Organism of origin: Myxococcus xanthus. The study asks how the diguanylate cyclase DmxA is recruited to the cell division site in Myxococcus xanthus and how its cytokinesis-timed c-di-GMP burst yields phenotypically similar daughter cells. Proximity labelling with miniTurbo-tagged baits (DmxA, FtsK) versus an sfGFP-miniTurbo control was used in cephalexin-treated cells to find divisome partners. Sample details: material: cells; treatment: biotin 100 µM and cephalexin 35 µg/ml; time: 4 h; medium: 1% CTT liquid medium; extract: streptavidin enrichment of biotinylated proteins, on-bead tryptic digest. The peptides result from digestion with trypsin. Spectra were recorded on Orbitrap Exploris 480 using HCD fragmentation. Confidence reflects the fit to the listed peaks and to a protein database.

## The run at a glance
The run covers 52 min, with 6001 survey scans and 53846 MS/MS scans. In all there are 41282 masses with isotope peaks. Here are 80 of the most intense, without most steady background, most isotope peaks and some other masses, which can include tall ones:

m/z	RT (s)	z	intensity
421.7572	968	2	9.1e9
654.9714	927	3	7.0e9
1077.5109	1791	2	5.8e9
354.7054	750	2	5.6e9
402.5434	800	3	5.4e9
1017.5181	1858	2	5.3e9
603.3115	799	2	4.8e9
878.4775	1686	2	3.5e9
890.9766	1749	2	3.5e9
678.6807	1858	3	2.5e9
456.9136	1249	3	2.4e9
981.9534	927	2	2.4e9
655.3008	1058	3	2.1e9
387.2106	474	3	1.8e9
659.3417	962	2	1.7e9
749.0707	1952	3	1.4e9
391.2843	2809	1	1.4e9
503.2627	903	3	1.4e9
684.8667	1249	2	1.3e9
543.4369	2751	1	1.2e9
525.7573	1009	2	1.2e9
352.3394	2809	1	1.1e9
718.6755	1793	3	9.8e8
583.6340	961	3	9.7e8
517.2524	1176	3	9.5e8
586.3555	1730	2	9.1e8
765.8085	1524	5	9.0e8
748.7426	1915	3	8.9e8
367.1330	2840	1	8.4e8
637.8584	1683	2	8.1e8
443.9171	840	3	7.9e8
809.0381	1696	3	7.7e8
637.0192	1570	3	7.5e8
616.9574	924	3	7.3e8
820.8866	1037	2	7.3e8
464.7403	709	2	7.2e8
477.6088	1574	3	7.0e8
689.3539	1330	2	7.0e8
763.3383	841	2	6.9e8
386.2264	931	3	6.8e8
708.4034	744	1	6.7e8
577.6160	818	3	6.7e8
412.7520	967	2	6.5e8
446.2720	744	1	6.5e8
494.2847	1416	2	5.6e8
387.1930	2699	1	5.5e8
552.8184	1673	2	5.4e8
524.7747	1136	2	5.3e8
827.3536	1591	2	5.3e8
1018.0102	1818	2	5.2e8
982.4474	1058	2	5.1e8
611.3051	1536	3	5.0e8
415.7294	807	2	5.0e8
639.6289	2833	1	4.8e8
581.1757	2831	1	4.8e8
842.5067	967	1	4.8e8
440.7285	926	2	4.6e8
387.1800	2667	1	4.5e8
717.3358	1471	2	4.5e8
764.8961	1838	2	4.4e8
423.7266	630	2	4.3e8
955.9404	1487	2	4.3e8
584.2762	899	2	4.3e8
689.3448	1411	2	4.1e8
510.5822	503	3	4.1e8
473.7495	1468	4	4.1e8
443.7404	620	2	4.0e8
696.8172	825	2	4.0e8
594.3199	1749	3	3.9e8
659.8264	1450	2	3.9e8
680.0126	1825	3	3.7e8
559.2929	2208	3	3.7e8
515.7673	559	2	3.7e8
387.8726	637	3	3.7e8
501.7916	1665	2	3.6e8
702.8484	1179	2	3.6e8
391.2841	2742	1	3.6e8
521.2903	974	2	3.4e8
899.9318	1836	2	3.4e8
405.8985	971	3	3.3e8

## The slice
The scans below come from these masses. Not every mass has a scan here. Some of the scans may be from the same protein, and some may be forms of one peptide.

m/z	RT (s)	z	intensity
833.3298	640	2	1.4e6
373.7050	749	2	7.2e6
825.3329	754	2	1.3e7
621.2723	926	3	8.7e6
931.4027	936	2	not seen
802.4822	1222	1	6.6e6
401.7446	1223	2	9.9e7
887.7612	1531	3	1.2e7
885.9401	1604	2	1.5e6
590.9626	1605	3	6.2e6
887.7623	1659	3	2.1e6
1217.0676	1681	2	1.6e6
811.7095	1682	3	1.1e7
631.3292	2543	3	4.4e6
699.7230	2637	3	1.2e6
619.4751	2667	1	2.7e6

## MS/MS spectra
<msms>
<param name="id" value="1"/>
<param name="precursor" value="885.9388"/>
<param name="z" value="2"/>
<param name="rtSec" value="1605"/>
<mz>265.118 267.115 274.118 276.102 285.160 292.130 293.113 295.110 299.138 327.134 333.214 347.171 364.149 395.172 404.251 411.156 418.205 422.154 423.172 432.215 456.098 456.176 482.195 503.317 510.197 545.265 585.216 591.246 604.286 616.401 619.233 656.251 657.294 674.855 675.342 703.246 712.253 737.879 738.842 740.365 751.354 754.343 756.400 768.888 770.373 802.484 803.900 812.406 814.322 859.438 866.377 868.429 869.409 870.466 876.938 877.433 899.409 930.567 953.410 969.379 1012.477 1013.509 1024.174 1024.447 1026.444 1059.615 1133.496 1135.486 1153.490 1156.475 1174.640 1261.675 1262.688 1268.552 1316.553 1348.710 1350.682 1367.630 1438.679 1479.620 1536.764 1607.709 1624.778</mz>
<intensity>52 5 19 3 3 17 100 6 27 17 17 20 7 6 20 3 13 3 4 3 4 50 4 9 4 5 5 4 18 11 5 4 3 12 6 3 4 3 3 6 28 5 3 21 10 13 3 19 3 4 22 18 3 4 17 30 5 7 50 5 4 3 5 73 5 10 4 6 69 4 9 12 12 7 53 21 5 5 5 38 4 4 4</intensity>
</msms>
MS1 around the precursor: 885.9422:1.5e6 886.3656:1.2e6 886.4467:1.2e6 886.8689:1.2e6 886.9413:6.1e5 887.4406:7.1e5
Rank 1: FSGMSSDEKWLVASVK (99%)
From: diguanylate cyclase (MXAN_3705, Q1D632)
Annotation: 333.21 [y3]; 404.25 [y4]; 503.32 [y5]; 616.40 [y6]; 802.48 [y7]; 930.57 [y8]; 1059.62 [y9]; 1174.64 [y10]; 1261.68 [y11]; 1348.71 [y12]; 674.86 [y12²⁺]; 740.37 [y13²⁺]; 1536.76 [y14]; 768.89 [y14²⁺]; 812.41 [y15²⁺]; 292.13 [b3]; 423.17 [b4]; 510.20 [b5]; 712.25 [b7]; 969.38 [b9]; 1268.55 [b11]; 1367.63 [b12]; 1438.68 [b13]; 1624.78 [b15]; 803.90 [y15-NH3²⁺]; 274.12 [b3-H2O]; 754.34 [b14-H2O²⁺]; 1607.71 [b15-NH3]; 395.17 [a4]; 876.94 [p-H2O²⁺]; 877.43 [p-NH3²⁺]; 276.10 [internal SGM]; 1262.69 [y11 iso1]

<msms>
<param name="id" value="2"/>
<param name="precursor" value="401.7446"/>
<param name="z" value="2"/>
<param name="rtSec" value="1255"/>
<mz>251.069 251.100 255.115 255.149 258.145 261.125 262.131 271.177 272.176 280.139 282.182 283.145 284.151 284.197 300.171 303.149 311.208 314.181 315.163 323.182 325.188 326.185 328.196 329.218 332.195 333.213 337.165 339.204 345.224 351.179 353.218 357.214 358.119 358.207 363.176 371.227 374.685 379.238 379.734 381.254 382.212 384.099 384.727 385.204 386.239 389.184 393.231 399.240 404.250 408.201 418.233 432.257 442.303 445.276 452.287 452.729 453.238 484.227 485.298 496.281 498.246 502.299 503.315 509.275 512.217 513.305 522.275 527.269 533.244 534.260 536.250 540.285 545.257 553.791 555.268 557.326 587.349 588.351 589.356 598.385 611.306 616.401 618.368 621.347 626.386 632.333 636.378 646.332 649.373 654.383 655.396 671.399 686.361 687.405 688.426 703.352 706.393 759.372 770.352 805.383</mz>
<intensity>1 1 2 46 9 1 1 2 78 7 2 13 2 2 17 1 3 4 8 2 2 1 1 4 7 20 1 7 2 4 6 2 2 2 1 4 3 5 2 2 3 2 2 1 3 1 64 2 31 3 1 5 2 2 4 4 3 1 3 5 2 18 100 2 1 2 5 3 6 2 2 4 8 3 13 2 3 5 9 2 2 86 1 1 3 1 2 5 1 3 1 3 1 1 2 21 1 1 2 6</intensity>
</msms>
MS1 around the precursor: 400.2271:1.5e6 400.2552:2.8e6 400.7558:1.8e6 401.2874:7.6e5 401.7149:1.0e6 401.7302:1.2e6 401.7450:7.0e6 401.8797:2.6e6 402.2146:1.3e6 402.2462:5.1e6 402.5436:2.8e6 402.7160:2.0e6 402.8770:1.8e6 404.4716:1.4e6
Compared with scan 1, the neutral mass is about 968.39 Da lighter. Shared peaks include scan 1's y3, y4, y5 and y6. Shifted by that mass: scan 1's b11 to 300.17 (b2 here), b12 to 399.24 (b3 here).
Rank 1: WLVASVK (85%)
From: diguanylate cyclase (MXAN_3705, Q1D632)
Annotation: 333.21 [y3]; 404.25 [y4]; 503.32 [y5]; 616.40 [y6]; 300.17 [b2]; 399.24 [b3]; 386.24 [y4-H2O]; 272.18 [a2]; 393.23 [p-NH3²⁺]; 258.15 [internal VAS]; 284.20 [internal LVA]; 357.21 [internal VASV]; 371.23 [internal LVAS]

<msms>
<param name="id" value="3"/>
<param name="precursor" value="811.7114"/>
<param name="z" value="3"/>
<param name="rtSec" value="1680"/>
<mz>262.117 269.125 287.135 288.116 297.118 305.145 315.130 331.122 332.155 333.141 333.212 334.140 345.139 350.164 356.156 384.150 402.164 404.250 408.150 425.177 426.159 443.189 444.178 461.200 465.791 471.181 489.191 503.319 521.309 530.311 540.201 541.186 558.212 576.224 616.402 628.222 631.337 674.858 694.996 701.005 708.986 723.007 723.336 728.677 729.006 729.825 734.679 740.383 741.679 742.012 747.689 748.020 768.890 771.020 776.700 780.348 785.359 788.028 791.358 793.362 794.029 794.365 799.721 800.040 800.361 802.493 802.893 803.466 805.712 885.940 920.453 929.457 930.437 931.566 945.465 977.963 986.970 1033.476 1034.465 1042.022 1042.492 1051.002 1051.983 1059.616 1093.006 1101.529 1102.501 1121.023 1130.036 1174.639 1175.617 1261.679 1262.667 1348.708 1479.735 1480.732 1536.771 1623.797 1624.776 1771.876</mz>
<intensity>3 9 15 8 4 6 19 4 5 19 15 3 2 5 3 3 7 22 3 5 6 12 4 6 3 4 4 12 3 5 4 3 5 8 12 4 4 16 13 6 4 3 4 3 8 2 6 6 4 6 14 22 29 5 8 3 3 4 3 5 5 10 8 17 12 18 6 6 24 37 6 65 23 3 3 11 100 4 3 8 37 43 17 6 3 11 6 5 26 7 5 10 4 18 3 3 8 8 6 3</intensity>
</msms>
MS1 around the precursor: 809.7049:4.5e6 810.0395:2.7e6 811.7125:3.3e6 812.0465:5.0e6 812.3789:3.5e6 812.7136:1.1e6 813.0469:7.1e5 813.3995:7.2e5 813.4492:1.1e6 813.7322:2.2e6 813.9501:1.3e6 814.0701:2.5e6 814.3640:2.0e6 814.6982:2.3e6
Compared with scan 1, this peptide measures about 662.25 Da heavier. The peaks in common include scan 1's y7, y9, y10, y11, y12, y12²⁺, y14 and y14²⁺.
Rank 1: SSGTQDSFSGMSSDEKWLVASVK (99%)
From: diguanylate cyclase (MXAN_3705, Q1D632)
Annotation: 333.21 [y3]; 404.25 [y4]; 503.32 [y5]; 616.40 [y6]; 802.49 [y7]; 465.79 [y8²⁺]; 1059.62 [y9]; 530.31 [y9²⁺]; 1174.64 [y10]; 1261.68 [y11]; 631.34 [y11²⁺]; 1348.71 [y12]; 674.86 [y12²⁺]; 1479.74 [y13]; 740.38 [y13²⁺]; 1536.77 [y14]; 768.89 [y14²⁺]; 1623.80 [y15]; 885.94 [y16²⁺]; 929.46 [y17²⁺]; 986.97 [y18²⁺]; 1051.00 [y19²⁺]; 1101.53 [y20²⁺]; 734.68 [y20³⁺]; 1130.04 [y21²⁺]; 333.14 [b4]; 461.20 [b5]; 576.22 [b6]; 521.31 [y9-H2O²⁺]; 920.45 [y17-H2O²⁺]; 977.96 [y18-H2O²⁺]; 1042.49 [y19-NH3²⁺]; 1093.01 [y20-NH3²⁺]; 1121.02 [y21-H2O²⁺]; 315.13 [b4-H2O]; 443.19 [b5-H2O]; 444.18 [b5-NH3]; 558.21 [b6-H2O]; 305.15 [a4]; 805.71 [p-H2O³⁺]; 269.13 [internal GTQ-H2O]; 287.14 [internal GTQ]; 331.12 [internal QDS]; 345.14 [internal TQD]; 402.16 [internal GTQD]; 1480.73 [y13 iso1]

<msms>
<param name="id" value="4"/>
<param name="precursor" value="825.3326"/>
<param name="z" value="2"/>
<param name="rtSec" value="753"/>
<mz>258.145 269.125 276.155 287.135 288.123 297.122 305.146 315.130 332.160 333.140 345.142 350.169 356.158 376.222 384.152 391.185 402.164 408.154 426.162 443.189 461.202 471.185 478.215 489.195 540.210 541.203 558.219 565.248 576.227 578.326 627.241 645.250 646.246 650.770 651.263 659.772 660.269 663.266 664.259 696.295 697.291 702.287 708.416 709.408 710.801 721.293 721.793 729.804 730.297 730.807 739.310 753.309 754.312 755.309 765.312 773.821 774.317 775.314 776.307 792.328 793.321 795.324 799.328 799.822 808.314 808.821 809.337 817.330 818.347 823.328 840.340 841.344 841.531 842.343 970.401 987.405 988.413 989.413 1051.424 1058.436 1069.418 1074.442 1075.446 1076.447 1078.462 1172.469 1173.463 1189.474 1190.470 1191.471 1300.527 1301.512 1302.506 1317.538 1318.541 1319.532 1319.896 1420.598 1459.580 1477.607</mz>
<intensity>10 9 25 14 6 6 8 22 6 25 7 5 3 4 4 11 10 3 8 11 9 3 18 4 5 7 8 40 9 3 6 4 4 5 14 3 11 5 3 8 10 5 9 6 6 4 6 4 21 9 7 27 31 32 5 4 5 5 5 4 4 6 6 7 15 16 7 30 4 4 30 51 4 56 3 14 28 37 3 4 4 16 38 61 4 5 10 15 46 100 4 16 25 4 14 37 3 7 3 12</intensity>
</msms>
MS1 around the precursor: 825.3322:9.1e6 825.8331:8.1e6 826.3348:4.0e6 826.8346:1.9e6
Against scan 3, the neutral mass is about 783.46 Da lighter. Shared peaks include scan 3's b4, b5 and b6. Shifted by that mass: scan 3's y9 to 276.16 (y2 here), y10 to 391.19 (y3 here), y11 to 478.22 (y4 here), y12 to 565.25 (y5 here), y14 to 753.31 (y7 here).
Rank 1: SSGTQDSFSGMSSDEK (99%)
From: diguanylate cyclase (MXAN_3705, Q1D632)
Annotation: 276.16 [y2]; 391.19 [y3]; 478.22 [y4]; 565.25 [y5]; 696.30 [y6]; 753.31 [y7]; 840.34 [y8]; 987.41 [y9]; 1074.44 [y10]; 1189.47 [y11]; 1317.54 [y12]; 333.14 [b4]; 461.20 [b5]; 576.23 [b6]; 663.27 [b7]; 1172.47 [b12]; 258.15 [y2-H2O]; 823.33 [y8-NH3]; 970.40 [y9-NH3]; 315.13 [b4-H2O]; 443.19 [b5-H2O]; 558.22 [b6-H2O]; 645.25 [b7-H2O]; 792.33 [b8-H2O]; 305.15 [a4]; 269.13 [internal GTQ-H2O]; 287.14 [internal GTQ]; 345.14 [internal TQD]; 402.16 [internal GTQD]

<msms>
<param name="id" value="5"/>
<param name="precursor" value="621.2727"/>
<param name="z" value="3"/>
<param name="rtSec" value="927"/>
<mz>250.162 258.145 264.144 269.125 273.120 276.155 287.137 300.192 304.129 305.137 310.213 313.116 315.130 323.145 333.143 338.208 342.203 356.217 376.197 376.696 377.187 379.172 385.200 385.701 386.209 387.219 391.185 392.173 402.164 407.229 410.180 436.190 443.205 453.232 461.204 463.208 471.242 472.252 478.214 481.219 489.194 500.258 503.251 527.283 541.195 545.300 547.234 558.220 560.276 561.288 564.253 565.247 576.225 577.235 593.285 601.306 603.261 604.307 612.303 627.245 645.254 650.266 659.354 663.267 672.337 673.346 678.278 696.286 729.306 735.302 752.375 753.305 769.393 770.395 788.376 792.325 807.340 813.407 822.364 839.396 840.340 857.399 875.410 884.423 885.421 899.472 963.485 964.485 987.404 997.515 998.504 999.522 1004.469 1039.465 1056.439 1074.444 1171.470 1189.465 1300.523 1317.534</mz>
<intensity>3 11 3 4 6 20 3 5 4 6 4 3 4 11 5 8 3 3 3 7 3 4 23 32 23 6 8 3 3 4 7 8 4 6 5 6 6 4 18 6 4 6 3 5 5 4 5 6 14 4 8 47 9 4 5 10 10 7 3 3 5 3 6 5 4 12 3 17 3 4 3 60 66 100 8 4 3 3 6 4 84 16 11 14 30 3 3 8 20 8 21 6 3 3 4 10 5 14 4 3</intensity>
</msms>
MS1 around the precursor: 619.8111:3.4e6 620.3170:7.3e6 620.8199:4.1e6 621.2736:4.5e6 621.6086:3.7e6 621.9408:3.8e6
Against scan 4, the neutral mass is about 212.15 Da heavier. Recurring here: scan 4's y5, y6, y7, y8, y9, y10, y11 and y12. Shifted by that mass: that scan's b5 to 673.35 (b7 here), b6 to 788.38 (b8 here), b7 to 875.41 (b9 here).
Rank 1: LVSSGTQDSFSGMSSDEK (99%)
From: diguanylate cyclase (MXAN_3705, Q1D632)
Annotation: 276.16 [y2]; 391.19 [y3]; 478.21 [y4]; 565.25 [y5]; 696.29 [y6]; 753.31 [y7]; 840.34 [y8]; 987.40 [y9]; 1074.44 [y10]; 1189.47 [y11]; 1317.53 [y12]; 300.19 [b3]; 387.22 [b4]; 545.30 [b6]; 673.35 [b7]; 788.38 [b8]; 875.41 [b9]; 258.15 [y2-H2O]; 547.23 [y5-H2O]; 678.28 [y6-H2O]; 735.30 [y7-H2O]; 1056.44 [y10-H2O]; 1171.47 [y11-H2O]; 650.27 [y12-H2O²⁺]; 729.31 [y14-H2O²⁺]; 527.28 [b6-H2O]; 857.40 [b9-H2O]; 1004.47 [b10-H2O]; 269.13 [internal GTQ-H2O]; 287.14 [internal GTQ]; 333.14 [internal SSGT]; 402.16 [internal GTQD]
Likely interfering peptide: ELLDPATNPNR (2+), giving 356.22 [b3]; 471.24 [b4]; 500.26 [y4]; 601.31 [y5]; 672.34 [y6]; 769.39 [y7]; 884.42 [y8]

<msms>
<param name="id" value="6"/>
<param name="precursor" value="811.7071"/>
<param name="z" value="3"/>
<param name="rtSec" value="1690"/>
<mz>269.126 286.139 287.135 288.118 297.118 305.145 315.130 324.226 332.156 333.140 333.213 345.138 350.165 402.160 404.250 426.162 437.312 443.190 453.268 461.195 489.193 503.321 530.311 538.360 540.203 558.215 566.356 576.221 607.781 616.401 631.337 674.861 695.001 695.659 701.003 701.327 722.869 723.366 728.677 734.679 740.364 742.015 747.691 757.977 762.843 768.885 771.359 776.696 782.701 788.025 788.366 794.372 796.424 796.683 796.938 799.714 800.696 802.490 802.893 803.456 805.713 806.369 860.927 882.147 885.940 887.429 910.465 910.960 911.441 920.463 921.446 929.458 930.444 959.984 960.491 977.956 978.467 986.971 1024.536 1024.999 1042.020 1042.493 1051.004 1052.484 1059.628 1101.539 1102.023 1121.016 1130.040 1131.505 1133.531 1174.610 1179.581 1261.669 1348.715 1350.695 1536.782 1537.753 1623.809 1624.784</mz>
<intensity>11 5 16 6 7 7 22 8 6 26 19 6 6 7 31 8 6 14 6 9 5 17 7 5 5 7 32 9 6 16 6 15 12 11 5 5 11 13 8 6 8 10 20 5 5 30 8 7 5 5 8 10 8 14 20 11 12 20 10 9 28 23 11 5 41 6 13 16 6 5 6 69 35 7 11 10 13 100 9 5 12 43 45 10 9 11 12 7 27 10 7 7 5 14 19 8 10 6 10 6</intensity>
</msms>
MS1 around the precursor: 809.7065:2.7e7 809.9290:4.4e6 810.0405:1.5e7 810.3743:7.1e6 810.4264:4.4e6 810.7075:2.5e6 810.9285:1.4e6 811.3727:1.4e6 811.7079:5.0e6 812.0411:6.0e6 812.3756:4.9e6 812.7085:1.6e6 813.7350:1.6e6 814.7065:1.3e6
Same precursor as scan 3 and at about the same time. Shared peaks include scan 3's y14²⁺, y15, y16²⁺, y17²⁺, y18²⁺, y19²⁺, y20²⁺ and y21²⁺.
Rank 1: SSGTQDSFSGMSSDEKWLVASVK (90%)
From: diguanylate cyclase (MXAN_3705, Q1D632)
Annotation: 333.21 [y3]; 404.25 [y4]; 503.32 [y5]; 616.40 [y6]; 802.49 [y7]; 1059.63 [y9]; 530.31 [y9²⁺]; 1261.67 [y11]; 631.34 [y11²⁺]; 1348.72 [y12]; 674.86 [y12²⁺]; 1536.78 [y14]; 768.89 [y14²⁺]; 1623.81 [y15]; 885.94 [y16²⁺]; 929.46 [y17²⁺]; 986.97 [y18²⁺]; 1051.00 [y19²⁺]; 1101.54 [y20²⁺]; 1130.04 [y21²⁺]; 782.70 [y22³⁺]; 333.14 [b4]; 461.20 [b5]; 576.22 [b6]; 920.46 [y17-H2O²⁺]; 977.96 [y18-H2O²⁺]; 978.47 [y18-NH3²⁺]; 1042.49 [y19-NH3²⁺]; 1121.02 [y21-H2O²⁺]; 315.13 [b4-H2O]; 443.19 [b5-H2O]; 558.22 [b6-H2O]; 305.15 [a4]; 805.71 [p-H2O³⁺]; 269.13 [internal GTQ-H2O]; 287.14 [internal GTQ]; 402.16 [internal GTQD]

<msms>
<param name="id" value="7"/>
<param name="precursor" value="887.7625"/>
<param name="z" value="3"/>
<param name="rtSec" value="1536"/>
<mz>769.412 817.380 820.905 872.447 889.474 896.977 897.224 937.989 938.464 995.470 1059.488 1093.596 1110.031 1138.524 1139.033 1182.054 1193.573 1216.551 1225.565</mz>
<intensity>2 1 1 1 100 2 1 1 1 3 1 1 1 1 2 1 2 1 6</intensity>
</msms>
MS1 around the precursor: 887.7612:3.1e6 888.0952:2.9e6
Rank 1: LVSSGTQDSFSGM(+15.99)SSDEKWLVASVK (60%)
From: diguanylate cyclase (MXAN_3705, Q1D632), if the peptide is right
Annotation: 1216.55 [y23-NH3²⁺]

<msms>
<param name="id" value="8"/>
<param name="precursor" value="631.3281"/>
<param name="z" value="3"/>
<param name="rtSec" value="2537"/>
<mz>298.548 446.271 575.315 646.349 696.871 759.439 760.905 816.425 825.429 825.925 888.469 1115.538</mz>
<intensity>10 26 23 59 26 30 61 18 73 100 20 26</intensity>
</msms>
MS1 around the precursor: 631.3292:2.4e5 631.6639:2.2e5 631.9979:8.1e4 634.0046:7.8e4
Rank 1: EIEGAVQAALEIAETGLR and a sodium ion in place of a proton (+21.982 Da), position not fixed by the fragments (40%)
From: diguanylate cyclase (MXAN_3705, Q1D632), if the peptide is right
Annotation: 446.27 [y4]; 575.32 [y5]; 646.35 [y6]; 759.44 [y7]; 696.87 [y13²⁺]; 760.91 [y15²⁺]; 825.43 [y16²⁺]; 816.43 [y16-H2O²⁺]; 1115.54 [b11-H2O]; 825.93 [y16²⁺ iso1]

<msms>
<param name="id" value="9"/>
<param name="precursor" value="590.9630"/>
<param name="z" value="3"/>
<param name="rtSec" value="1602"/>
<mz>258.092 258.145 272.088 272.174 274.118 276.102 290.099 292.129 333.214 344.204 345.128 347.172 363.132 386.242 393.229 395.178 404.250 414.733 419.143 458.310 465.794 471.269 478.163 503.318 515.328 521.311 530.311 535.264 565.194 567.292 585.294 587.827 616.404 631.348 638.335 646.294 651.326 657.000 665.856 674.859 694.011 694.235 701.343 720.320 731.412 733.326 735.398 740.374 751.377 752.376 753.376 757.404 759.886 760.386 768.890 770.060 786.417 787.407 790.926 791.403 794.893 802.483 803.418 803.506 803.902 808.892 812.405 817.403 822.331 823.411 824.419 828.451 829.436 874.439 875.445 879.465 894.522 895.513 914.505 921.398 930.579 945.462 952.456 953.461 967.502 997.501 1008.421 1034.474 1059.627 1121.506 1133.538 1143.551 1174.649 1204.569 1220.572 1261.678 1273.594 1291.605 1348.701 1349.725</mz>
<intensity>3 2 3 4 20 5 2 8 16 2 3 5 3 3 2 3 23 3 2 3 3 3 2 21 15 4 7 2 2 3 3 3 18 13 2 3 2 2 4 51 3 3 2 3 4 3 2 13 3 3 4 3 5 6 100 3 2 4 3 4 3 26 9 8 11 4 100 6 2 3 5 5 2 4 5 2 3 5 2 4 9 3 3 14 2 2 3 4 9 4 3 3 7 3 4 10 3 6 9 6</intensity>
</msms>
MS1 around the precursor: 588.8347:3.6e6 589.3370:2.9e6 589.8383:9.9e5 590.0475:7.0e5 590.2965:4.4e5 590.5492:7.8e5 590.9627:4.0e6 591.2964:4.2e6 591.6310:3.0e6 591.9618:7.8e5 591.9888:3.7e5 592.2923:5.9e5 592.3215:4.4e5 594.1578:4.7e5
Same neutral mass as scan 1, at another charge and at about the same time. Recurring here: that scan's y9, y10, y11, y12, y12²⁺, y13²⁺, y14²⁺ and y15²⁺.
Rank 1: FSGMSSDEKWLVASVK (99%)
From: diguanylate cyclase (MXAN_3705, Q1D632)
Annotation: 333.21 [y3]; 404.25 [y4]; 503.32 [y5]; 616.40 [y6]; 802.48 [y7]; 930.58 [y8]; 465.79 [y8²⁺]; 1059.63 [y9]; 530.31 [y9²⁺]; 1174.65 [y10]; 587.83 [y10²⁺]; 1261.68 [y11]; 631.35 [y11²⁺]; 1348.70 [y12]; 674.86 [y12²⁺]; 740.37 [y13²⁺]; 768.89 [y14²⁺]; 812.41 [y15²⁺]; 292.13 [b3]; 386.24 [y4-H2O]; 393.23 [y7-NH3²⁺]; 521.31 [y9-H2O²⁺]; 665.86 [y12-H2O²⁺]; 759.89 [y14-H2O²⁺]; 274.12 [b3-H2O]; 258.09 [internal SGM-H2O]; 258.15 [internal EK]; 272.09 [internal SSD-H2O]; 276.10 [internal SGM]; 290.10 [internal SSD]; 363.13 [internal SGMS]; 419.14 [internal SSDE]; 760.39 [y14-H2O²⁺ iso1]

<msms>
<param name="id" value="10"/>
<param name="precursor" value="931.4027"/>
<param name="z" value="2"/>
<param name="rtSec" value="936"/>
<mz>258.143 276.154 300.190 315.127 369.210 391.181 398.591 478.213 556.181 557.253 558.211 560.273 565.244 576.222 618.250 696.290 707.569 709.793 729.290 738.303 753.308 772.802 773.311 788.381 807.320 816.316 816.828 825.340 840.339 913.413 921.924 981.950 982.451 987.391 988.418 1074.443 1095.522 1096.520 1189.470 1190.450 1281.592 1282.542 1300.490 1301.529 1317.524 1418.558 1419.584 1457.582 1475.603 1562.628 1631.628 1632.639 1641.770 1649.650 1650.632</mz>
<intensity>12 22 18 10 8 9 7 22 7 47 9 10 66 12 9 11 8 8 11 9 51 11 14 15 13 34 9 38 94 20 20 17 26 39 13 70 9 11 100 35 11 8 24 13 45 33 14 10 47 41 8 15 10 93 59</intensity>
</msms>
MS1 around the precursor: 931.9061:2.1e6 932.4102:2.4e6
Same neutral mass as scan 5, in a different charge state and at about the same time. Recurring here: that scan's y5, y6, y7, y8, y9, y10, y11 and y12.
Rank 1: LVSSGTQDSFSGMSSDEK (90%)
From: diguanylate cyclase (MXAN_3705, Q1D632)
Annotation: 276.15 [y2]; 391.18 [y3]; 478.21 [y4]; 565.24 [y5]; 696.29 [y6]; 753.31 [y7]; 840.34 [y8]; 987.39 [y9]; 1074.44 [y10]; 1189.47 [y11]; 1317.52 [y12]; 1418.56 [y13]; 709.79 [y13²⁺]; 1475.60 [y14]; 738.30 [y14²⁺]; 1562.63 [y15]; 1649.65 [y16]; 825.34 [y16²⁺]; 300.19 [b3]; 788.38 [b8]; 258.14 [y2-H2O]; 1300.49 [y12-NH3]; 1457.58 [y14-H2O]; 729.29 [y14-H2O²⁺]; 772.80 [y15-H2O²⁺]; 773.31 [y15-NH3²⁺]; 1631.63 [y16-H2O]; 1632.64 [y16-NH3]; 816.32 [y16-H2O²⁺]; 816.83 [y16-NH3²⁺]; 369.21 [b4-H2O]

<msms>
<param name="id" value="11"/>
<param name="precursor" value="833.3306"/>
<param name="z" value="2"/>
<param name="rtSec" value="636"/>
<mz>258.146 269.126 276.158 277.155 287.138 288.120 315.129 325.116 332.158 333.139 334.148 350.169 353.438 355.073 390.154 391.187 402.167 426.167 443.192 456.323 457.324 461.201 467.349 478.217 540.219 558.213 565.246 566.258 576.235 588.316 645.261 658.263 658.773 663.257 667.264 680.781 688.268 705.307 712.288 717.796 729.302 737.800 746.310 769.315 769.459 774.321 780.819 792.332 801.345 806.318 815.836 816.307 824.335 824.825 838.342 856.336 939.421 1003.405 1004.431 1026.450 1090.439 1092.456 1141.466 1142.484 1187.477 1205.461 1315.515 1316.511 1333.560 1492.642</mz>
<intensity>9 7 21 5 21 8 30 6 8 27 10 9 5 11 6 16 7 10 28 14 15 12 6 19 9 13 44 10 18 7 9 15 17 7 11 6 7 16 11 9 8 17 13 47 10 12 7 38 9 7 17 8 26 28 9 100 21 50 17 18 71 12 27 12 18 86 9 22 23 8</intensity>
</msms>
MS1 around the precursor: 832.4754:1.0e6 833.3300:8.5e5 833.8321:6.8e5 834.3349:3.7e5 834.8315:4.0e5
Relative to scan 4, the neutral mass is about 16.00 Da heavier. The peaks in common include that scan's b4, b5, b6, b7, y2, y3, y4 and y5. Moved by the same mass: that scan's y6 to 712.29, y7 to 769.32, y8 to 856.34, y9 to 1003.41, y10 to 1090.44.
Rank 1: SSGTQDSFSGM(+15.99)SSDEK (99%)
From: diguanylate cyclase (MXAN_3705, Q1D632)
Annotation: 276.16 [y2]; 391.19 [y3]; 478.22 [y4]; 565.25 [y5]; 712.29 [y6]; 769.32 [y7]; 856.34 [y8]; 1003.41 [y9]; 1090.44 [y10]; 1205.46 [y11]; 667.26 [y12²⁺]; 717.80 [y13²⁺]; 746.31 [y14²⁺]; 333.14 [b4]; 461.20 [b5]; 576.24 [b6]; 663.26 [b7]; 258.15 [y2-H2O]; 705.31 [y7-CH4SO]; 1141.47 [y11-CH4SO]; 1315.52 [y12-H2O]; 1316.51 [y12-NH3]; 658.26 [y12-H2O²⁺]; 737.80 [y14-NH3²⁺]; 780.82 [y15-H2O²⁺]; 315.13 [b4-H2O]; 443.19 [b5-H2O]; 558.21 [b6-H2O]; 824.34 [p-H2O²⁺]; 824.83 [p-NH3²⁺]; 269.13 [internal GTQ-H2O]; 287.14 [internal GTQ]; 402.17 [internal GTQD]

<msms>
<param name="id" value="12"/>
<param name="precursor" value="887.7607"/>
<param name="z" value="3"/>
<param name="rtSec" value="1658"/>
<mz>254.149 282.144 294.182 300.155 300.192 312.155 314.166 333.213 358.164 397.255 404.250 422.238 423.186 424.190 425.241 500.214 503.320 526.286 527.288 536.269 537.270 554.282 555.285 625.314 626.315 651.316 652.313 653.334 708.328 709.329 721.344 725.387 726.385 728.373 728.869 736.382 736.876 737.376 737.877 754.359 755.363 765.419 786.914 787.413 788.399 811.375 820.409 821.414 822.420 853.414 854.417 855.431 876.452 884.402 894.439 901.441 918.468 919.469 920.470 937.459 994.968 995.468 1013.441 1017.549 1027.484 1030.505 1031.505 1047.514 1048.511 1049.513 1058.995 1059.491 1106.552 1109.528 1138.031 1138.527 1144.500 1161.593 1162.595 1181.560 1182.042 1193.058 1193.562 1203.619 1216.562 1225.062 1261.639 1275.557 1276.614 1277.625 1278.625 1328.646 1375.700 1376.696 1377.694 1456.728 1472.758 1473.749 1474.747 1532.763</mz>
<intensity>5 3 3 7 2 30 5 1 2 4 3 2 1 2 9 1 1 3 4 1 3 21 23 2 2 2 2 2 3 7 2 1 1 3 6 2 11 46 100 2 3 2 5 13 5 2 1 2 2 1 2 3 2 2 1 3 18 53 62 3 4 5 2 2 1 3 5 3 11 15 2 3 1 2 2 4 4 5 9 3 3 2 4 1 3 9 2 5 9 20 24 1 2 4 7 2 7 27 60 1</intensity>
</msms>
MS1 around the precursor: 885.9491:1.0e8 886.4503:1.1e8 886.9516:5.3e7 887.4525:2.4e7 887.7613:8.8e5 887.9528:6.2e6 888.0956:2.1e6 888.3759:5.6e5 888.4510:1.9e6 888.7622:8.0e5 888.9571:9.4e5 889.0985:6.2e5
Against scan 3, the neutral mass is about 228.15 Da heavier. Recurring here: scan 3's y3, y4 and y5.
Rank 1: LVSSGTQDSFSGM(+15.99)SSDEKWLVASVK (90%)
From: diguanylate cyclase (MXAN_3705, Q1D632)
Annotation: 333.21 [y3]; 404.25 [y4]; 503.32 [y5]; 820.41 [y15²⁺]; 937.46 [y17²⁺]; 994.97 [y18²⁺]; 1059.00 [y19²⁺]; 1138.03 [y21²⁺]; 1181.56 [y22²⁺]; 1225.06 [y23²⁺]; 300.19 [b3]; 1109.53 [b11]; 1193.06 [y23-CH4SO²⁺]; 1216.56 [y23-NH3²⁺]; 527.29 [b6-H2O]; 995.47 [y18²⁺ iso1]; 1059.49 [y19²⁺ iso1]; 1138.53 [y21²⁺ iso1]; 1193.56 [y23-CH4SO²⁺ iso1]

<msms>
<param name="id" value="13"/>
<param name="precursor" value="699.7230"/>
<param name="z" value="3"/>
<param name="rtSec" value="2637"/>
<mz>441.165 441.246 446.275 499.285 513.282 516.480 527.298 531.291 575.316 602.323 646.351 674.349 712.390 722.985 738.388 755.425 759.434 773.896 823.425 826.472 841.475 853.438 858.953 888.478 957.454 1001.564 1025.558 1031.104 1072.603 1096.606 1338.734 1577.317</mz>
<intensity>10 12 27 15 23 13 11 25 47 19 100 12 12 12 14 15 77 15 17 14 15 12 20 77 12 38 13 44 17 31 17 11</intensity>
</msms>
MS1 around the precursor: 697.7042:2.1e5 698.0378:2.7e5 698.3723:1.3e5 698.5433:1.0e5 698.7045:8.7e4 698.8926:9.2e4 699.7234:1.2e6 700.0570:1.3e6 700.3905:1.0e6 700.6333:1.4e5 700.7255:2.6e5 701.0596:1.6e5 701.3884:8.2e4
Rank 1: VKEIEGAVQAALEIAETGLR (90%)
From: diguanylate cyclase (MXAN_3705, Q1D632)
Annotation: 446.28 [y4]; 575.32 [y5]; 646.35 [y6]; 759.43 [y7]; 888.48 [y8]; 1001.56 [y9]; 1072.60 [y10]; 826.47 [b8]; 1025.56 [b10]; 513.28 [b10²⁺]; 1096.61 [b11]; 1338.73 [b13]; 712.39 [y14-H2O²⁺]

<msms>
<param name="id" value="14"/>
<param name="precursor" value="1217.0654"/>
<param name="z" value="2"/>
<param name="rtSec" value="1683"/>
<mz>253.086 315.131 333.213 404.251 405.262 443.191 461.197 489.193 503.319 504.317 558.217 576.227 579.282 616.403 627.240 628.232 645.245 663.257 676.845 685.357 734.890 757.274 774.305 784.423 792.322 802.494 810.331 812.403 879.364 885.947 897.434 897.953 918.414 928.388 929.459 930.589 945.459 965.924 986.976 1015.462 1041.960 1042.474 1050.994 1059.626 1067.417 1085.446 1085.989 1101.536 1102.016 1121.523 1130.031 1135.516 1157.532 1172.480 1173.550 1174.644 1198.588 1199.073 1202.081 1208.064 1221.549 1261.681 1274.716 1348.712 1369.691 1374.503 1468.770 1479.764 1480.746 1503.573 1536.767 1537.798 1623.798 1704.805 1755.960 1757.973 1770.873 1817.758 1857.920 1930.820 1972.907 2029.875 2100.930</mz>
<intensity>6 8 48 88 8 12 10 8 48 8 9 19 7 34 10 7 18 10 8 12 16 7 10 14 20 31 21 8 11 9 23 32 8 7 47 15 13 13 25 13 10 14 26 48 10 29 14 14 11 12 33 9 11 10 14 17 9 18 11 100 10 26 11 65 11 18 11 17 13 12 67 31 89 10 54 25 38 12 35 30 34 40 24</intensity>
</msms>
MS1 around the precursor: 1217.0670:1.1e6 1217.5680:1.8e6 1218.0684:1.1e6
Same neutral mass as scan 3, at another charge and at about the same time. Shared peaks include that scan's y14, y15, y16²⁺, y17²⁺, y18²⁺, y19²⁺, y20²⁺ and y21²⁺.
Rank 1: SSGTQDSFSGMSSDEKWLVASVK (99%)
From: diguanylate cyclase (MXAN_3705, Q1D632)
Annotation: 333.21 [y3]; 404.25 [y4]; 503.32 [y5]; 616.40 [y6]; 802.49 [y7]; 930.59 [y8]; 1059.63 [y9]; 1174.64 [y10]; 1261.68 [y11]; 1348.71 [y12]; 1479.76 [y13]; 1536.77 [y14]; 1623.80 [y15]; 812.40 [y15²⁺]; 1770.87 [y16]; 885.95 [y16²⁺]; 1857.92 [y17]; 929.46 [y17²⁺]; 1972.91 [y18]; 986.98 [y18²⁺]; 1050.99 [y19²⁺]; 1101.54 [y20²⁺]; 1130.03 [y21²⁺]; 1173.55 [y22²⁺]; 461.20 [b5]; 576.23 [b6]; 663.26 [b7]; 810.33 [b8]; 1374.50 [b14]; 1503.57 [b15]; 1817.76 [b17]; 1930.82 [b18]; 965.92 [b18²⁺]; 2029.88 [b19]; 1015.46 [b19²⁺]; 2100.93 [b20]; 1042.47 [y19-NH3²⁺]; 1121.52 [y21-NH3²⁺]; 315.13 [b4-H2O]; 443.19 [b5-H2O]; 558.22 [b6-H2O]; 645.25 [b7-H2O]; 792.32 [b8-H2O]; 879.36 [b9-H2O]; 1067.42 [b11-H2O]; 1041.96 [b20-H2O²⁺]; 1135.52 [b22-NH3²⁺]; 1208.06 [p-H2O²⁺]

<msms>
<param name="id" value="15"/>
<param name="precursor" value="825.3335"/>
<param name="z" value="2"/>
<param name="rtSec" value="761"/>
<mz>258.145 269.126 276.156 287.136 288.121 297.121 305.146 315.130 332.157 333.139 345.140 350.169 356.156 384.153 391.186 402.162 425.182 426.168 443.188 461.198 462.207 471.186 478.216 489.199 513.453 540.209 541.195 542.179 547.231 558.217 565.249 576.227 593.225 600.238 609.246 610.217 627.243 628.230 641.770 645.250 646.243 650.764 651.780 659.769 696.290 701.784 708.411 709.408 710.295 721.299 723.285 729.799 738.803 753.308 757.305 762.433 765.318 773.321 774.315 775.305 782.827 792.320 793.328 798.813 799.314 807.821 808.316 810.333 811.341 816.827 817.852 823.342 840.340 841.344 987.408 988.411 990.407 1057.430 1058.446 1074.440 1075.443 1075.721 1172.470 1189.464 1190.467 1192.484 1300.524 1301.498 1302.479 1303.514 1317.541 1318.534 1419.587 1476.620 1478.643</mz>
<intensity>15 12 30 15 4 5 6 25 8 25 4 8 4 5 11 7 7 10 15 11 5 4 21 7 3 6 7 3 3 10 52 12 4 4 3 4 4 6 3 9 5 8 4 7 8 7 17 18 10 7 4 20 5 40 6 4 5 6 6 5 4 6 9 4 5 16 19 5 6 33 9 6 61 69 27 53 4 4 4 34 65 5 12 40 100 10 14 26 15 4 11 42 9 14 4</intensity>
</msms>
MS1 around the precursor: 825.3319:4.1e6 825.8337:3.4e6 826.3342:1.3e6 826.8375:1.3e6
The same precursor as scan 4 and at about the same time. Recurring here: that scan's y5, y6, y7, y8, y9, y10, y11 and y12.
Rank 1: SSGTQDSFSGMSSDEK (99%)
From: diguanylate cyclase (MXAN_3705, Q1D632)
Annotation: 276.16 [y2]; 391.19 [y3]; 478.22 [y4]; 565.25 [y5]; 696.29 [y6]; 753.31 [y7]; 840.34 [y8]; 987.41 [y9]; 1074.44 [y10]; 1189.46 [y11]; 1317.54 [y12]; 333.14 [b4]; 461.20 [b5]; 576.23 [b6]; 810.33 [b8]; 1172.47 [b12]; 258.15 [y2-H2O]; 547.23 [y5-H2O]; 1057.43 [y10-NH3]; 650.76 [y12-NH3²⁺]; 729.80 [y14-NH3²⁺]; 315.13 [b4-H2O]; 443.19 [b5-H2O]; 558.22 [b6-H2O]; 645.25 [b7-H2O]; 646.24 [b7-NH3]; 792.32 [b8-H2O]; 305.15 [a4]; 816.83 [p-NH3²⁺]; 269.13 [internal GTQ-H2O]; 287.14 [internal GTQ]; 345.14 [internal TQD]; 402.16 [internal GTQD]; 811.34 [b8 iso1]

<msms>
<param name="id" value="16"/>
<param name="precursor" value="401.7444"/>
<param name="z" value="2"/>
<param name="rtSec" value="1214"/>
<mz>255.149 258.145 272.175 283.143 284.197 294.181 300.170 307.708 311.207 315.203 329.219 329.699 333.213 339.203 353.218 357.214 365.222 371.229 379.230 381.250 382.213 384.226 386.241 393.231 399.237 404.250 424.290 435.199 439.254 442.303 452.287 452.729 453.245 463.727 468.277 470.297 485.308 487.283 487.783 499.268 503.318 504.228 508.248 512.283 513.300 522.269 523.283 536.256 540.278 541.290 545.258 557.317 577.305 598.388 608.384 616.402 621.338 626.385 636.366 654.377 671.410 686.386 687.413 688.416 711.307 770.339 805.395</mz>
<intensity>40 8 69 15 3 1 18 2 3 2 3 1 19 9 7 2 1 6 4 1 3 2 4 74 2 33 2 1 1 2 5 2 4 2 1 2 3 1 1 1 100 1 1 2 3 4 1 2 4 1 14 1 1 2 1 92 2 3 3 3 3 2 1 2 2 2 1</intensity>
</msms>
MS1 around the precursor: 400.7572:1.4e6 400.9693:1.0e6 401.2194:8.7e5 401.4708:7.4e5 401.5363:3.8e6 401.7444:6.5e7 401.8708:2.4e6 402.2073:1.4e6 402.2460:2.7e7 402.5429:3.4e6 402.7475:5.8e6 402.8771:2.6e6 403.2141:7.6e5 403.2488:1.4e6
Same precursor as scan 2. The peaks in common include scan 2's b2, b3, y3, y4, y5 and y6.
Rank 1: WLVASVK (99%)
From: diguanylate cyclase (MXAN_3705, Q1D632)
Annotation: 333.21 [y3]; 404.25 [y4]; 503.32 [y5]; 616.40 [y6]; 300.17 [b2]; 399.24 [b3]; 315.20 [y3-H2O]; 386.24 [y4-H2O]; 485.31 [y5-H2O]; 598.39 [y6-H2O]; 272.18 [a2]; 393.23 [p-NH3²⁺]; 258.15 [internal VAS]; 284.20 [internal LVA]; 357.21 [internal VASV]; 371.23 [internal LVAS]

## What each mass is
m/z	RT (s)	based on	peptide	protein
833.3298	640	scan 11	SSGTQDSFSGM(+15.99)SSDEK	diguanylate cyclase (Q1D632)
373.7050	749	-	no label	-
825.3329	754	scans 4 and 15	SSGTQDSFSGMSSDEK	diguanylate cyclase (Q1D632)
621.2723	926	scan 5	LVSSGTQDSFSGMSSDEK	diguanylate cyclase (Q1D632)
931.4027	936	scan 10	LVSSGTQDSFSGMSSDEK	diguanylate cyclase (Q1D632)
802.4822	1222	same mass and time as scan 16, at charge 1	WLVASVK	diguanylate cyclase (Q1D632)
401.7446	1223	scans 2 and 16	WLVASVK	diguanylate cyclase (Q1D632)
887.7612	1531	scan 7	LVSSGTQDSFSGM(+15.99)SSDEKWLVASVK (uncertain)	diguanylate cyclase (Q1D632), if the peptide is right
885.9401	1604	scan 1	FSGMSSDEKWLVASVK	diguanylate cyclase (Q1D632)
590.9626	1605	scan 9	FSGMSSDEKWLVASVK	diguanylate cyclase (Q1D632)
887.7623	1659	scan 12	LVSSGTQDSFSGM(+15.99)SSDEKWLVASVK	diguanylate cyclase (Q1D632)
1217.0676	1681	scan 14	SSGTQDSFSGMSSDEKWLVASVK	diguanylate cyclase (Q1D632)
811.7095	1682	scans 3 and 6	SSGTQDSFSGMSSDEKWLVASVK	diguanylate cyclase (Q1D632)
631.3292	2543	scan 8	EIEGAVQAALEIAETGLR, carrying a sodium ion in place of a proton (+21.982 Da) at an undetermined site (only a guess)	diguanylate cyclase (Q1D632), if the peptide is right
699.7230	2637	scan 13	VKEIEGAVQAALEIAETGLR	diguanylate cyclase (Q1D632)
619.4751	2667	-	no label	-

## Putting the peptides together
- Scans 1, 2, 3, 4, 5, 6, 9, 10, 11, 12, 13, 14, 15 and 16: 7 peptides of diguanylate cyclase (MXAN_3705, Q1D632). These scans cover residues 186-228 of its 710 residues. Scans 7 and 8 may belong here too.